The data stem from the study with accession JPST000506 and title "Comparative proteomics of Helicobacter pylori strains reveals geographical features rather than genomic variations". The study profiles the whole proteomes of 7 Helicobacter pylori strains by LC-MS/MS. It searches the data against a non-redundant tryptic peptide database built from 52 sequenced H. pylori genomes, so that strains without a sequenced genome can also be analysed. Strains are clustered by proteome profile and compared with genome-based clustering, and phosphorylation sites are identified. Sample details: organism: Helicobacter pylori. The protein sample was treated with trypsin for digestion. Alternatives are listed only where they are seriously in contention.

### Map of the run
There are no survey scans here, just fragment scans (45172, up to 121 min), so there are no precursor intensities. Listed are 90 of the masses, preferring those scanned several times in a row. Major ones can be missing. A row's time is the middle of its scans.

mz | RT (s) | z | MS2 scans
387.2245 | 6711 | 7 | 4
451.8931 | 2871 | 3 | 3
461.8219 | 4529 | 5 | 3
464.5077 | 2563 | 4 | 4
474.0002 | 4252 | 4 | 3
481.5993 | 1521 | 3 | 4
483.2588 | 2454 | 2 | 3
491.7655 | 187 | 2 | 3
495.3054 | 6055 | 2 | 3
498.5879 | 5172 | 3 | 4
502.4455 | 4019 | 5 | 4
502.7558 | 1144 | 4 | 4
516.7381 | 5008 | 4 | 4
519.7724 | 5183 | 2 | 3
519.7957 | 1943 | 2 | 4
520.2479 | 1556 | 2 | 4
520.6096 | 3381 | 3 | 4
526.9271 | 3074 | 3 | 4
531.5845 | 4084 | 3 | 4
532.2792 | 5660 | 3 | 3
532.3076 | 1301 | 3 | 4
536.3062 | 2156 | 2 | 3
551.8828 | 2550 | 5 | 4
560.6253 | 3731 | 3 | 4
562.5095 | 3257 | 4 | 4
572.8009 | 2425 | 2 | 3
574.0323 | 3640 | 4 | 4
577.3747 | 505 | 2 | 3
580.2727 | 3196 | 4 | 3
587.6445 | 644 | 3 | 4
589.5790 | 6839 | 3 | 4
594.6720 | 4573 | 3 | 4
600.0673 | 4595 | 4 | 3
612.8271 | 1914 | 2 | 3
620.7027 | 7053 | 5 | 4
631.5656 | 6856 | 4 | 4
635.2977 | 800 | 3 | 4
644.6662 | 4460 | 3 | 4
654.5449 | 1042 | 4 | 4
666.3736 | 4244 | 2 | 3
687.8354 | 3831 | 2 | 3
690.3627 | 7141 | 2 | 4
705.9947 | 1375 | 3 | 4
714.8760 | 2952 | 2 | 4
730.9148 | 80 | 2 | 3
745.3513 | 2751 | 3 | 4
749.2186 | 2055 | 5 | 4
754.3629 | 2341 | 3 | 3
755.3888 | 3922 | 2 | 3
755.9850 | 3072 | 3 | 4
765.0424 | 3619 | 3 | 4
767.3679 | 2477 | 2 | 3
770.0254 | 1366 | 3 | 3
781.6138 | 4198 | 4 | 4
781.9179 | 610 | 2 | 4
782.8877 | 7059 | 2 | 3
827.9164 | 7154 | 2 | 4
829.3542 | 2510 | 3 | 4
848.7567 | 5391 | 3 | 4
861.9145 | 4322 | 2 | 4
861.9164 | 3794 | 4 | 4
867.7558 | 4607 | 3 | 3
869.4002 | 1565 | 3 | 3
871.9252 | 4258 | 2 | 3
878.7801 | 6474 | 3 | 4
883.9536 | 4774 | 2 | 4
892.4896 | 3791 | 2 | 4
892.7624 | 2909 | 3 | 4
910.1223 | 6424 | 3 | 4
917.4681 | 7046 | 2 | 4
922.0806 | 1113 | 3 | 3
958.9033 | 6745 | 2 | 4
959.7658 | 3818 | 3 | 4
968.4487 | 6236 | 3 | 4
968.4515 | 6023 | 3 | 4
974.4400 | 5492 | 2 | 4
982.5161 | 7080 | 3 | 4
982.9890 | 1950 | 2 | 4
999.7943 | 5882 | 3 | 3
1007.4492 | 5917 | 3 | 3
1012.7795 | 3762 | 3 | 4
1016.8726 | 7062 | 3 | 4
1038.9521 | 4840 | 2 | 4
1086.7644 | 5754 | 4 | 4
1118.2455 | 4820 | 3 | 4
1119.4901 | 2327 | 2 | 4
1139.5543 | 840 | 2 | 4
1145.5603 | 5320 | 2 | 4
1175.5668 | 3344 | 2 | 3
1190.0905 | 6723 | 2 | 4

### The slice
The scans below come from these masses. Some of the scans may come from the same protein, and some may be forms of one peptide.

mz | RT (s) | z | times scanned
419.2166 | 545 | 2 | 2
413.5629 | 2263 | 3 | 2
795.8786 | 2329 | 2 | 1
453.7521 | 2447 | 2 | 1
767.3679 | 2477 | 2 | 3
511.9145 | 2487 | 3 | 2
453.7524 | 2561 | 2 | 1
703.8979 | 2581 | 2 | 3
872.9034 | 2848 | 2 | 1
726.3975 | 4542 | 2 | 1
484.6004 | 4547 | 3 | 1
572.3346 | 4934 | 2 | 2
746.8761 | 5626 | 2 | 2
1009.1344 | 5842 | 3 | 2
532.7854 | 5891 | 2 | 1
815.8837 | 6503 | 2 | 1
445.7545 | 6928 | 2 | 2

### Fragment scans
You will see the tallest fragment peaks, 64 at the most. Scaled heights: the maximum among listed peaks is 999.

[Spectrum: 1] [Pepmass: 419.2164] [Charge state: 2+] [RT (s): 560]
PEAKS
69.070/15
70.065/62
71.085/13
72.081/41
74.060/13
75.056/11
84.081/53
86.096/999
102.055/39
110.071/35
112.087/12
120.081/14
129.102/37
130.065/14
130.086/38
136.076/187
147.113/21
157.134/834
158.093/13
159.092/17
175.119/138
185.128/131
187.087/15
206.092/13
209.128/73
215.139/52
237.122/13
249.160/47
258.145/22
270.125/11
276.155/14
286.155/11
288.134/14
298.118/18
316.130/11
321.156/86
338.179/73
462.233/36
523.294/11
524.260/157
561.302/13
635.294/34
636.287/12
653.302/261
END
Interpretation: none found

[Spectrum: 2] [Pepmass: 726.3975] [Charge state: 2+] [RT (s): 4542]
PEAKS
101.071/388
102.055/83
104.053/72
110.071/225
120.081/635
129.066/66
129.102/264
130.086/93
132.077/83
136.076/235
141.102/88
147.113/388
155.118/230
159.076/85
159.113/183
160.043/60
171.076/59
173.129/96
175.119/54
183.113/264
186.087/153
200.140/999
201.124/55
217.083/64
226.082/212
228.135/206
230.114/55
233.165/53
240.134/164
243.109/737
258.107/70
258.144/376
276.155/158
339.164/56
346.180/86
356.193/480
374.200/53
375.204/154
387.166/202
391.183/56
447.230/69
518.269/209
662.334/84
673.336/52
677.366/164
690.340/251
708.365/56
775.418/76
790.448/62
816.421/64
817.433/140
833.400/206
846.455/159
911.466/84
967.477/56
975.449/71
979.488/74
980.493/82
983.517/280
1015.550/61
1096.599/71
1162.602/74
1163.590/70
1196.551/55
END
Interpretation: NQLLHAISALDEK (0.99)
Protein: Flagellar assembly protein FliH (B0X69_01855, A0A4Y4THZ1)
Interpreted peaks:
147.11,y1
276.16,y2
391.18,y3
662.33,y6
775.42,y7
846.46,y8
983.52,y9
1096.60,y10
243.11,b2
356.19,b3
677.37,b6
790.45,b7
129.10,y1-H2O
130.09,y1-NH3
258.14,y2-H2O
226.08,b2-NH3
339.16,b3-NH3
101.07,Imm-Q
102.06,Imm-E
110.07,Imm-H

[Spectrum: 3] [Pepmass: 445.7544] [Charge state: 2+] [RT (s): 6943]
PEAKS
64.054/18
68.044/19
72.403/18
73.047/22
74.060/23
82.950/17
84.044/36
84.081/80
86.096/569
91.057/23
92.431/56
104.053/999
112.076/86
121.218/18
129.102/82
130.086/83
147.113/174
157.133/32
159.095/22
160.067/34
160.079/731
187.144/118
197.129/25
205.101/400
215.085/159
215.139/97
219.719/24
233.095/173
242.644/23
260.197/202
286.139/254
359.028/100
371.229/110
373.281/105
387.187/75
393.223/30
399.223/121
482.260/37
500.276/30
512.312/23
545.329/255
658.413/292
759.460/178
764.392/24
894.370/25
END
Interpretation: MTLGDILK (0.99)
Protein: Small ribosomal subunit protein bS1 (rpsA, P56008)
Interpreted peaks:
147.11,y1
260.20,y2
373.28,y3
545.33,y5
658.41,y6
759.46,y7
233.10,b2
129.10,y1-H2O
130.09,y1-NH3
371.23,y7-H2O²⁺
215.09,b2-H2O
205.10,a2
187.14,internal-TL-CO
197.13,internal-TL-H2O
215.14,internal-TL
286.14,internal-LGD
387.19,internal-TLGD
399.22,internal-LGDI
74.06,Imm-T
84.08,Imm-K-NH3
86.10,Imm-L/I
104.05,Imm-M

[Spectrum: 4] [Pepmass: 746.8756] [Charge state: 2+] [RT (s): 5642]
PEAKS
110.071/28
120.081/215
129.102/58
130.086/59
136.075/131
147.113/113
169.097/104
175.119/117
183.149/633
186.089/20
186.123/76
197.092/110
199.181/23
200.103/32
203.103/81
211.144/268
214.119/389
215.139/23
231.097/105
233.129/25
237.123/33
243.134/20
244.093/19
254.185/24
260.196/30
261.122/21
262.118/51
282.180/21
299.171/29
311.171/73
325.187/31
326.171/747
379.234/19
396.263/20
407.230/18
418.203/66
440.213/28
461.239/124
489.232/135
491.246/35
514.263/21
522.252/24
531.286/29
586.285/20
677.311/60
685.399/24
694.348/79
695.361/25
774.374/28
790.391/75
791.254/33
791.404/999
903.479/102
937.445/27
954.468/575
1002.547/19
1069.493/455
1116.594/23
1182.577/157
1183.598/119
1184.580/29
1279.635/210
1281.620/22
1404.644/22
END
Interpretation: VNPLDYPYLNER (0.99)
Protein: Flagellar assembly protein FliH (B0X69_01855, A0A4Y4THZ1)
Interpreted peaks:
175.12,y1
418.20,y3
531.29,y4
694.35,y5
791.40,y6
954.47,y7
1069.49,y8
1182.58,y9
1279.64,y10
214.12,b2
311.17,b3
514.26,y4-NH3
774.37,y6-NH3
937.45,y7-NH3
197.09,b2-NH3
407.23,b4-NH3
522.25,b5-NH3
186.12,a2
183.15,internal-PL-CO
211.14,internal-PL
233.13,internal-YP-CO
244.09,internal-NE
261.12,internal-YP
325.19,internal-NPL
326.17,internal-PLD
440.21,internal-NPLD
489.23,internal-PLDY
586.29,internal-PLDYP
136.08,Imm-Y

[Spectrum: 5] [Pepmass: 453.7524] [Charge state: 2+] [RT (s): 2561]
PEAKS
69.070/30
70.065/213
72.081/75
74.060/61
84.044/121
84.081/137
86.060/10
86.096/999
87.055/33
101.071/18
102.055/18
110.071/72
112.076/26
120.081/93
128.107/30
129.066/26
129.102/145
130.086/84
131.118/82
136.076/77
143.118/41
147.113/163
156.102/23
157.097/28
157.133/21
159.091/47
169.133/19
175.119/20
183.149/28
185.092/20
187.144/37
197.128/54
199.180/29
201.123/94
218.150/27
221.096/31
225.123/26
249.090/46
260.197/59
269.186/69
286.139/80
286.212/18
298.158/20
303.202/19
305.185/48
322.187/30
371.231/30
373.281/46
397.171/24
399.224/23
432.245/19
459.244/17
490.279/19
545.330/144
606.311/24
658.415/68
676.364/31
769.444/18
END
Relative to scan 3, the neutral mass is about 16.00 Da heavier. The peaks in common include that scan's y1, y2, y3, y5 and y6. Moved by the same mass: scan 3's b2 to 249.09.
Interpretation: M(+15.99)TLGDILK (0.99)
Protein: Small ribosomal subunit protein bS1 (rpsA, P56008)
Interpreted peaks:
147.11,y1
260.20,y2
373.28,y3
545.33,y5
658.42,y6
249.09,b2
129.10,y1-H2O
130.09,y1-NH3
371.23,y7-H2O²⁺
185.09,b2-CH4SO
221.10,a2
286.14,internal-LGD
399.22,internal-LGDI
74.06,Imm-T
84.08,Imm-K-NH3
86.10,Imm-L/I

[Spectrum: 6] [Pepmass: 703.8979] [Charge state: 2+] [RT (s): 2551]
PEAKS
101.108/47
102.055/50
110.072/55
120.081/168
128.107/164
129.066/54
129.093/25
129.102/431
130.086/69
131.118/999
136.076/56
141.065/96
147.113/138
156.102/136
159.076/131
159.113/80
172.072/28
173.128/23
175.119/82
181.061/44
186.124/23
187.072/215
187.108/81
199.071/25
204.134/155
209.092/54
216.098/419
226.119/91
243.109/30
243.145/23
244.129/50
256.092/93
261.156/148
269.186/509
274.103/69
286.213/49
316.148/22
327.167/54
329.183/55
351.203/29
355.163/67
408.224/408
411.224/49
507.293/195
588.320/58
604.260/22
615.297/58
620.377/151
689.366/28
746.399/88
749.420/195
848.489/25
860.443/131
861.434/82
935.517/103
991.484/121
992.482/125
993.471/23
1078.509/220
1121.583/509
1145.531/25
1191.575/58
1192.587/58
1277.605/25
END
Interpretation: TLKESVLENFKV (0.60) or another sequence or form (0.40)
Protein: Flagellar assembly protein FliH (B0X69_01855, A0A4Y4THZ1), if the peptide is right
Interpreted peaks:
507.29,y4
749.42,y6
848.49,y7
935.52,y8
588.32,y10-NH3²⁺
101.11,Imm-K
102.06,Imm-E
120.08,Imm-F

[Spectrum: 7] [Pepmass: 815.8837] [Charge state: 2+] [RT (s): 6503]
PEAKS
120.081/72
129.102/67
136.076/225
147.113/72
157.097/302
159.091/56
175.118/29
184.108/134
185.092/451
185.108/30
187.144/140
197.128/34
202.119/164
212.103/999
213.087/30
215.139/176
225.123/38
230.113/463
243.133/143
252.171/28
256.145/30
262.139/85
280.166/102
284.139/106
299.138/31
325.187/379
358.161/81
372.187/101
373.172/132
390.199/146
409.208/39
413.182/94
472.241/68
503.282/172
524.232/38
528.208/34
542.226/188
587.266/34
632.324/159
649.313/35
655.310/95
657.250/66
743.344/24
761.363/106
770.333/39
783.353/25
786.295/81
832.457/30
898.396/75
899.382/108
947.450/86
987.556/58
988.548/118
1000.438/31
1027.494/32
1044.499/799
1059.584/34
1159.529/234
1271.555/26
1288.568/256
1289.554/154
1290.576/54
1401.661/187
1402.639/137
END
Interpretation: (+57.02)-ATIEDPWEEIQDK (0.70) or another sequence or form (0.30)
Protein: Small ribosomal subunit protein bS1 (rpsA, P56008), if the peptide is right
Interpreted peaks:
147.11,y1
262.14,y2
390.20,y3
503.28,y4
632.32,y5
761.36,y6
947.45,y7
1044.50,y8
1159.53,y9
1288.57,y10
1401.66,y11
230.11,b2
472.24,b4
587.27,b5
129.10,y1-H2O
372.19,y3-H2O
373.17,y3-NH3
1271.56,y10-NH3
212.10,b2-H2O
325.19,b3-H2O
202.12,a2
185.09,internal-DP-CO
187.14,internal-TI-CO
197.13,internal-TI-H2O
213.09,internal-DP
215.14,internal-TI
225.12,internal-IE-H2O
243.13,internal-IE
256.15,internal-PW-CO
284.14,internal-PW
358.16,internal-IED
413.18,internal-PWE
528.21,internal-EDPW
542.23,internal-PWEE
655.31,internal-PWEEI
159.09,Imm-W

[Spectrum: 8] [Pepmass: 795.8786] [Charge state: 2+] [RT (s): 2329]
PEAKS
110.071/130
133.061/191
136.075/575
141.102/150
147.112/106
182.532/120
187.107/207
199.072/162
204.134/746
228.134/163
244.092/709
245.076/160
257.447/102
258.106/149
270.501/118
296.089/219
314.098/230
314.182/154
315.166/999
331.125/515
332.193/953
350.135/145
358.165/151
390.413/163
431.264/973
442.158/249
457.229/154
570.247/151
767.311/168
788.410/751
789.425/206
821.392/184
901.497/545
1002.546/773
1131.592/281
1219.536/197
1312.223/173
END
Interpretation: unidentified

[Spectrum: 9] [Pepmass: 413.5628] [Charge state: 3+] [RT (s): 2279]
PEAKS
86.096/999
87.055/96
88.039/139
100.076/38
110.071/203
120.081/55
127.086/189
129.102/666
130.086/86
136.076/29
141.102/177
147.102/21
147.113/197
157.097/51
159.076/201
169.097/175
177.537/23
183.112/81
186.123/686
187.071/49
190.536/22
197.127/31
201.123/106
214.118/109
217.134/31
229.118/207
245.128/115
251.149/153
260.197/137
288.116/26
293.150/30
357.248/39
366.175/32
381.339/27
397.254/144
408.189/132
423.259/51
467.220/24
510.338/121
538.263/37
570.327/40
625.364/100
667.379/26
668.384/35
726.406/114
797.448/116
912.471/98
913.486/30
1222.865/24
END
Interpretation: NVLDATDIHLK (0.99)
Protein: Flagellar assembly protein FliH (B0X69_01855, A0A4Y4THZ1)
Interpreted peaks:
147.11,y1
260.20,y2
397.25,y3
510.34,y4
625.36,y5
726.41,y6
797.45,y7
912.47,y8
214.12,b2
129.10,y1-H2O
130.09,y1-NH3
87.06,a1
186.12,a2
159.08,internal-DA-CO
187.07,internal-DA
201.12,internal-LD-CO
229.12,internal-LD
251.15,internal-IH
288.12,internal-DAT
366.18,internal-DIH
467.22,internal-TDIH
86.10,Imm-L/I
88.04,Imm-D
110.07,Imm-H

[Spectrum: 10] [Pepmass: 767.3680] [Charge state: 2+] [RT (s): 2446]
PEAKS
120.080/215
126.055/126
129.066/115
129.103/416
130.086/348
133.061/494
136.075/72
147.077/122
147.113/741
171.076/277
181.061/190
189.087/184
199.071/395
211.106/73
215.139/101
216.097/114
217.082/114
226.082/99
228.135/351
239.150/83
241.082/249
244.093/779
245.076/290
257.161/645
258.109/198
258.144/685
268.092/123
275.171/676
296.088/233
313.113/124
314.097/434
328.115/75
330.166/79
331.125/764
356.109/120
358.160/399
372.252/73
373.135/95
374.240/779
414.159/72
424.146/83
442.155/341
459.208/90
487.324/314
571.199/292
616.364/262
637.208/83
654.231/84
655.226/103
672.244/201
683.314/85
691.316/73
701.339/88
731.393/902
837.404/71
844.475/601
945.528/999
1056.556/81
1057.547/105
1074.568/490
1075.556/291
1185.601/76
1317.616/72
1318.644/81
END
Interpretation: ESDQETLDEIVQK (0.99)
Protein: OmpA family protein (F7218_06335, A0A7K1P178)
Interpreted peaks:
147.11,y1
275.17,y2
374.24,y3
487.32,y4
616.36,y5
731.39,y6
844.48,y7
945.53,y8
1074.57,y9
217.08,b2
129.10,y1-H2O
130.09,y1-NH3
257.16,y2-H2O
258.14,y2-NH3
1056.56,y9-H2O
1057.55,y9-NH3
1185.60,y10-NH3
199.07,b2-H2O
314.10,b3-H2O
442.16,b4-H2O
571.20,b5-H2O
672.24,b6-H2O
189.09,a2
215.14,internal-TL
216.10,internal-DQ-CO
228.14,internal-VQ
244.09,internal-DQ
245.08,internal-DE
258.11,internal-QE
313.11,internal-SDQ-H2O
330.17,internal-TLD
331.13,internal-SDQ
358.16,internal-LDE
373.14,internal-DQE
459.21,internal-ETLD

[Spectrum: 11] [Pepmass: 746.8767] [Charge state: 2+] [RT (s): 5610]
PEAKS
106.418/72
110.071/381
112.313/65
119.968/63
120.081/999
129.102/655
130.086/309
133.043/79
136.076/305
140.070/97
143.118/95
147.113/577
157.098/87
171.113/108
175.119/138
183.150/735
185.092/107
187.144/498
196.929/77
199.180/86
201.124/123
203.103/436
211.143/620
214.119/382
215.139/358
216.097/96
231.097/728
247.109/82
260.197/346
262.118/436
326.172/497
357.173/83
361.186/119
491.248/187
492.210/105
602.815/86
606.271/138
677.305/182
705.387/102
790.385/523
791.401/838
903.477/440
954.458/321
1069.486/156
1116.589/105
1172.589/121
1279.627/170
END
Same precursor as scan 4. Recurring here: scan 4's b2, y1, y6, y7, y8 and y10.
Interpretation: VNPLDYPYLNER (0.90)
Protein: Flagellar assembly protein FliH (B0X69_01855, A0A4Y4THZ1)
Interpreted peaks:
175.12,y1
791.40,y6
954.46,y7
1069.49,y8
1279.63,y10
214.12,b2
136.08,Imm-Y
Likely also present: TEFNVILADSGAEK (2+), giving y1 147.11, b2 231.10, y5 491.25, b4 492.21, y6 606.27, y7 677.31, y9 903.48, y11 1116.59

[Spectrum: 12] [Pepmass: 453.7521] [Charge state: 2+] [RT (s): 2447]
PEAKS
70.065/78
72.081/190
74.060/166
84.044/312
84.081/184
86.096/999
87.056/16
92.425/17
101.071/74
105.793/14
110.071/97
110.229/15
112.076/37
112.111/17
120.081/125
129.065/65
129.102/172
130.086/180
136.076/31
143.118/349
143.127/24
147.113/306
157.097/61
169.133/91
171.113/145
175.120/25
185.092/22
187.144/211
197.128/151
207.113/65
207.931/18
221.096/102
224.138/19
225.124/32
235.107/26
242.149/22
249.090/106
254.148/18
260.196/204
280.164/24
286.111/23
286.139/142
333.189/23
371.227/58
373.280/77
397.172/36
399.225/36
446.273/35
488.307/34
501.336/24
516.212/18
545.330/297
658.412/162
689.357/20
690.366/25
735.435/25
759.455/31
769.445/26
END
Same precursor as scan 5, but 2 min earlier. The peaks in common include scan 5's b2, y1, y2, y3, y5 and y6.
Interpretation: M(+15.99)TLGDILK (0.99)
Protein: Small ribosomal subunit protein bS1 (rpsA, P56008)
Interpreted peaks:
147.11,y1
260.20,y2
373.28,y3
488.31,y4
545.33,y5
658.41,y6
759.46,y7
249.09,b2
129.10,y1-H2O
130.09,y1-NH3
371.23,y7-H2O²⁺
185.09,b2-CH4SO
516.21,b5-H2O
221.10,a2
143.12,internal-LG-CO
171.11,internal-LG
286.14,internal-LGD
399.23,internal-LGDI
74.06,Imm-T
84.08,Imm-K-NH3
86.10,Imm-L/I

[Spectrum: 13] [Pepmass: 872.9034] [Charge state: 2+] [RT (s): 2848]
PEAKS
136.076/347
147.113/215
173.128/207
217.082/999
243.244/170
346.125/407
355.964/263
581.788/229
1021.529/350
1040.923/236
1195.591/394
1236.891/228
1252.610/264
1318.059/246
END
Interpretation: TDEFGSSEYNQALGVK (0.90)
Protein: OmpA family protein (F7218_06335, A0A7K1P178)
Interpreted peaks:
147.11,y1
1021.53,y9
1195.59,y11
1252.61,y12
217.08,b2
346.13,b3
136.08,Imm-Y

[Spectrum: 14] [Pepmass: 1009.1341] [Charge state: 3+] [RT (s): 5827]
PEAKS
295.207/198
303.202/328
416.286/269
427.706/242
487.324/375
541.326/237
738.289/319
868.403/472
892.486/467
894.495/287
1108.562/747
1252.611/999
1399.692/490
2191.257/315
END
Interpretation: ENHM(+15.99)QVLLEGNTDEFGSSEYNQALGVK (0.90)
Protein: OmpA family protein (F7218_06335, A0A7K1P178)
Interpreted peaks:
303.20,y3
416.29,y4
487.32,y5
892.49,y8
1108.56,y10
1252.61,y12
1399.69,y13
868.40,b7
738.29,b6-NH3

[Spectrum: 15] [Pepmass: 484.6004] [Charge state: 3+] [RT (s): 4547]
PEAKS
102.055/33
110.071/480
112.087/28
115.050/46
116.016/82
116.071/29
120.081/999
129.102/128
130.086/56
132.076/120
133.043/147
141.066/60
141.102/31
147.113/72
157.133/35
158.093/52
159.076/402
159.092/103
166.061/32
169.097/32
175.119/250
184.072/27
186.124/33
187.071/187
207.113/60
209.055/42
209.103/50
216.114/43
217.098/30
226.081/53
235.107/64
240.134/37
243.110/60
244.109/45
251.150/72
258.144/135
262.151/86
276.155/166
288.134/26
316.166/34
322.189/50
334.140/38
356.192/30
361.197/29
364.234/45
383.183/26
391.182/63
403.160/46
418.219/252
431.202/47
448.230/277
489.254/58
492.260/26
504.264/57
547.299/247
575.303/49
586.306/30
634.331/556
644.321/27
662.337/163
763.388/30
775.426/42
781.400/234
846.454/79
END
Same neutral mass as scan 2, at another charge and at about the same time. Shared peaks include that scan's b2, b3, y1, y2, y3, y6, y7 and y8.
Interpretation: NQLLHAISALDEK (0.99)
Protein: Flagellar assembly protein FliH (B0X69_01855, A0A4Y4THZ1)
Interpreted peaks:
147.11,y1
276.16,y2
391.18,y3
504.26,y4
575.30,y5
662.34,y6
775.43,y7
846.45,y8
492.26,y9²⁺
243.11,b2
356.19,b3
129.10,y1-H2O
130.09,y1-NH3
258.14,y2-H2O
644.32,y6-H2O
226.08,b2-NH3
322.19,internal-LHA
364.23,internal-LLH
102.06,Imm-E
110.07,Imm-H
Likely also present: DAFSVWSR (2+), giving y1 175.12, b2 187.07, y2 262.15, b3 334.14, y3 448.23, y4 547.30, y5 634.33, y6 781.40

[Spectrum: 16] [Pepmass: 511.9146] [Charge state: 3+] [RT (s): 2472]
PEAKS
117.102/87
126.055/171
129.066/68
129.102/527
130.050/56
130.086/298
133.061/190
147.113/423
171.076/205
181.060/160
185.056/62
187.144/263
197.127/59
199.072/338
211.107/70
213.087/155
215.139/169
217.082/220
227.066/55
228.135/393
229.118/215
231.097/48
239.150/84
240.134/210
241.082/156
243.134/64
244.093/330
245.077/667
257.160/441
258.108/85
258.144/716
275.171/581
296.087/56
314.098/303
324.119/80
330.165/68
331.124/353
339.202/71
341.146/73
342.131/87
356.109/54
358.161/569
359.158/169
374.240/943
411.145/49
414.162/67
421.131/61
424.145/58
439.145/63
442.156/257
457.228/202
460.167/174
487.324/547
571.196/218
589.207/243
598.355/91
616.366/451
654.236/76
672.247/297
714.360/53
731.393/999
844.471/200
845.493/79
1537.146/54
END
The same neutral mass as scan 10, in a different charge state and at about the same time. Shared peaks include scan 10's b2, y1, y2, y3, y4, y5, y6 and y7.
Interpretation: ESDQETLDEIVQK (0.99)
Protein: OmpA family protein (F7218_06335, A0A7K1P178)
Interpreted peaks:
147.11,y1
275.17,y2
374.24,y3
487.32,y4
616.37,y5
731.39,y6
844.47,y7
217.08,b2
460.17,b4
589.21,b5
129.10,y1-H2O
130.09,y1-NH3
257.16,y2-H2O
258.14,y2-NH3
598.36,y5-H2O
714.36,y6-NH3
199.07,b2-H2O
314.10,b3-H2O
442.16,b4-H2O
571.20,b5-H2O
672.25,b6-H2O
187.14,internal-TL-CO
197.13,internal-TL-H2O
213.09,internal-ET-H2O
215.14,internal-TL
227.07,internal-DE-H2O
228.14,internal-VQ
229.12,internal-LD
231.10,internal-ET
243.13,internal-EI
244.09,internal-DQ
245.08,internal-DE
258.11,internal-QE
330.17,internal-TLD
331.12,internal-SDQ
341.15,internal-QET-H2O
358.16,internal-LDE
359.16,internal-QET
457.23,internal-DEIV

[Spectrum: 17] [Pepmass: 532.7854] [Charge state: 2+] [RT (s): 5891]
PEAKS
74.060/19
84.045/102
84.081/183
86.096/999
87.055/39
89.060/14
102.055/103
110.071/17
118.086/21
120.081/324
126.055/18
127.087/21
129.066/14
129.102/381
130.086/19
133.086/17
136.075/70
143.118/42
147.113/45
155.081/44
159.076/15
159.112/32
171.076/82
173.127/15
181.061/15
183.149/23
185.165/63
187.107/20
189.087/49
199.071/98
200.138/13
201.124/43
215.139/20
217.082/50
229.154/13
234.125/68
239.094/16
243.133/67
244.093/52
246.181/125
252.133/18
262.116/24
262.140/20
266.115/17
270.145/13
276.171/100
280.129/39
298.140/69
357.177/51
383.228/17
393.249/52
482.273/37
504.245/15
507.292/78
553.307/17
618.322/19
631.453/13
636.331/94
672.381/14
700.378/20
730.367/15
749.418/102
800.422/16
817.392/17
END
Interpretation: ESVLENFKV (0.99)
Protein: Flagellar assembly protein FliH (B0X69_01855, A0A4Y4THZ1)
Interpreted peaks:
118.09,y1
246.18,y2
393.25,y3
507.29,y4
636.33,y5
749.42,y6
217.08,b2
229.15,y2-NH3
618.32,y5-H2O
199.07,b2-H2O
298.14,b3-H2O
102.06,a1
189.09,a2
159.11,internal-SV-CO
187.11,internal-SV
215.14,internal-LE-CO
234.13,internal-NF-CO
243.13,internal-LE
244.09,internal-EN
262.12,internal-NF
276.17,internal-FK
357.18,internal-LEN
504.25,internal-LENF
84.05,Imm-E-H2O
84.08,Imm-K-NH3
86.10,Imm-L/I
87.06,Imm-N
120.08,Imm-F

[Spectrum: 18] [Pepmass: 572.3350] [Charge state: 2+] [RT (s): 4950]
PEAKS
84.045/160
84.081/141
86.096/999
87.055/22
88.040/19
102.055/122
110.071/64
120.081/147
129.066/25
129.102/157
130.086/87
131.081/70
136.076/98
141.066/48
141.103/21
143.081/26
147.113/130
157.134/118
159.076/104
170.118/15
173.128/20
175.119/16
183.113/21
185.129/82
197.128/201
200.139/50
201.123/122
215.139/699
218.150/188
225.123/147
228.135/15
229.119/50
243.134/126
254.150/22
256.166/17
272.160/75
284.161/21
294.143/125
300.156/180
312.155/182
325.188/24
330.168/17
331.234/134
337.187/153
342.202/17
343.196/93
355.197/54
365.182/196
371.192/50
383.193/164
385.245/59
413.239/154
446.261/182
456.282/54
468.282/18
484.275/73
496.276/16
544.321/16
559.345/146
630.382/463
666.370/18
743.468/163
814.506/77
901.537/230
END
Interpretation: ELSAIAIDIAK (0.99)
Protein: Flagellar assembly protein FliH (B0X69_01855, A0A4Y4THZ1)
Interpreted peaks:
147.11,y1
218.15,y2
331.23,y3
446.26,y4
559.35,y5
630.38,y6
743.47,y7
814.51,y8
901.54,y9
243.13,b2
330.17,b3
129.10,y1-H2O
130.09,y1-NH3
200.14,y2-H2O
201.12,y2-NH3
225.12,b2-H2O
312.16,b3-H2O
383.19,b4-H2O
496.28,b5-H2O
102.06,a1
215.14,a2
131.08,internal-SA-CO
141.07,internal-SA-H2O
157.13,internal-AI-CO
159.08,internal-SA
185.13,internal-AI
229.12,internal-ID
254.15,internal-LSA-H2O
256.17,internal-AIA
272.16,internal-LSA
300.16,internal-AID
342.20,internal-IDI
343.20,internal-SAIA
385.25,internal-LSAI
413.24,internal-IAID
84.05,Imm-E-H2O
84.08,Imm-K-NH3
86.10,Imm-L/I
88.04,Imm-D

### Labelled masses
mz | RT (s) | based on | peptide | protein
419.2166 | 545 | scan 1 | no label | -
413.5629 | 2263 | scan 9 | NVLDATDIHLK | Flagellar assembly protein FliH (A0A4Y4THZ1)
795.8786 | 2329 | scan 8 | no label | -
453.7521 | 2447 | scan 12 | M(+15.99)TLGDILK | rpsA
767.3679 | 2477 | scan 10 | ESDQETLDEIVQK | OmpA family protein (A0A7K1P178)
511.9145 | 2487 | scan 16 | ESDQETLDEIVQK | OmpA family protein (A0A7K1P178)
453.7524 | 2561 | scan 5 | M(+15.99)TLGDILK | rpsA
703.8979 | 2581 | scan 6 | TLKESVLENFKV (uncertain) | Flagellar assembly protein FliH (A0A4Y4THZ1), if the peptide is right
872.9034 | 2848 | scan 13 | TDEFGSSEYNQALGVK | OmpA family protein (A0A7K1P178)
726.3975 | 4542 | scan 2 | NQLLHAISALDEK | Flagellar assembly protein FliH (A0A4Y4THZ1)
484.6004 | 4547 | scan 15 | NQLLHAISALDEK | Flagellar assembly protein FliH (A0A4Y4THZ1)
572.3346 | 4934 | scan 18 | ELSAIAIDIAK | Flagellar assembly protein FliH (A0A4Y4THZ1)
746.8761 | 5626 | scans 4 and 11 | VNPLDYPYLNER | Flagellar assembly protein FliH (A0A4Y4THZ1)
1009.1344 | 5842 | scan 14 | ENHM(+15.99)QVLLEGNTDEFGSSEYNQALGVK | OmpA family protein (A0A7K1P178)
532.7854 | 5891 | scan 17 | ESVLENFKV | Flagellar assembly protein FliH (A0A4Y4THZ1)
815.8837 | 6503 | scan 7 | (+57.02)-ATIEDPWEEIQDK (uncertain) | rpsA, if the peptide is right
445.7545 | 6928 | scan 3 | MTLGDILK | rpsA

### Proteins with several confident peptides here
- Scans 2, 4, 9, 11, 15, 17 and 18: 5 peptides of Flagellar assembly protein FliH (B0X69_01855, A0A4Y4THZ1). These scans cover residues 125-137, 151-161, 186-208 and 250-258 of its 258 residues. Scan 6 may belong here too.
- Scans 10, 13, 14 and 16: 3 peptides of OmpA family protein (F7218_06335, A0A7K1P178). These scans cover residues 87-99 and 102-128 of its 179 residues.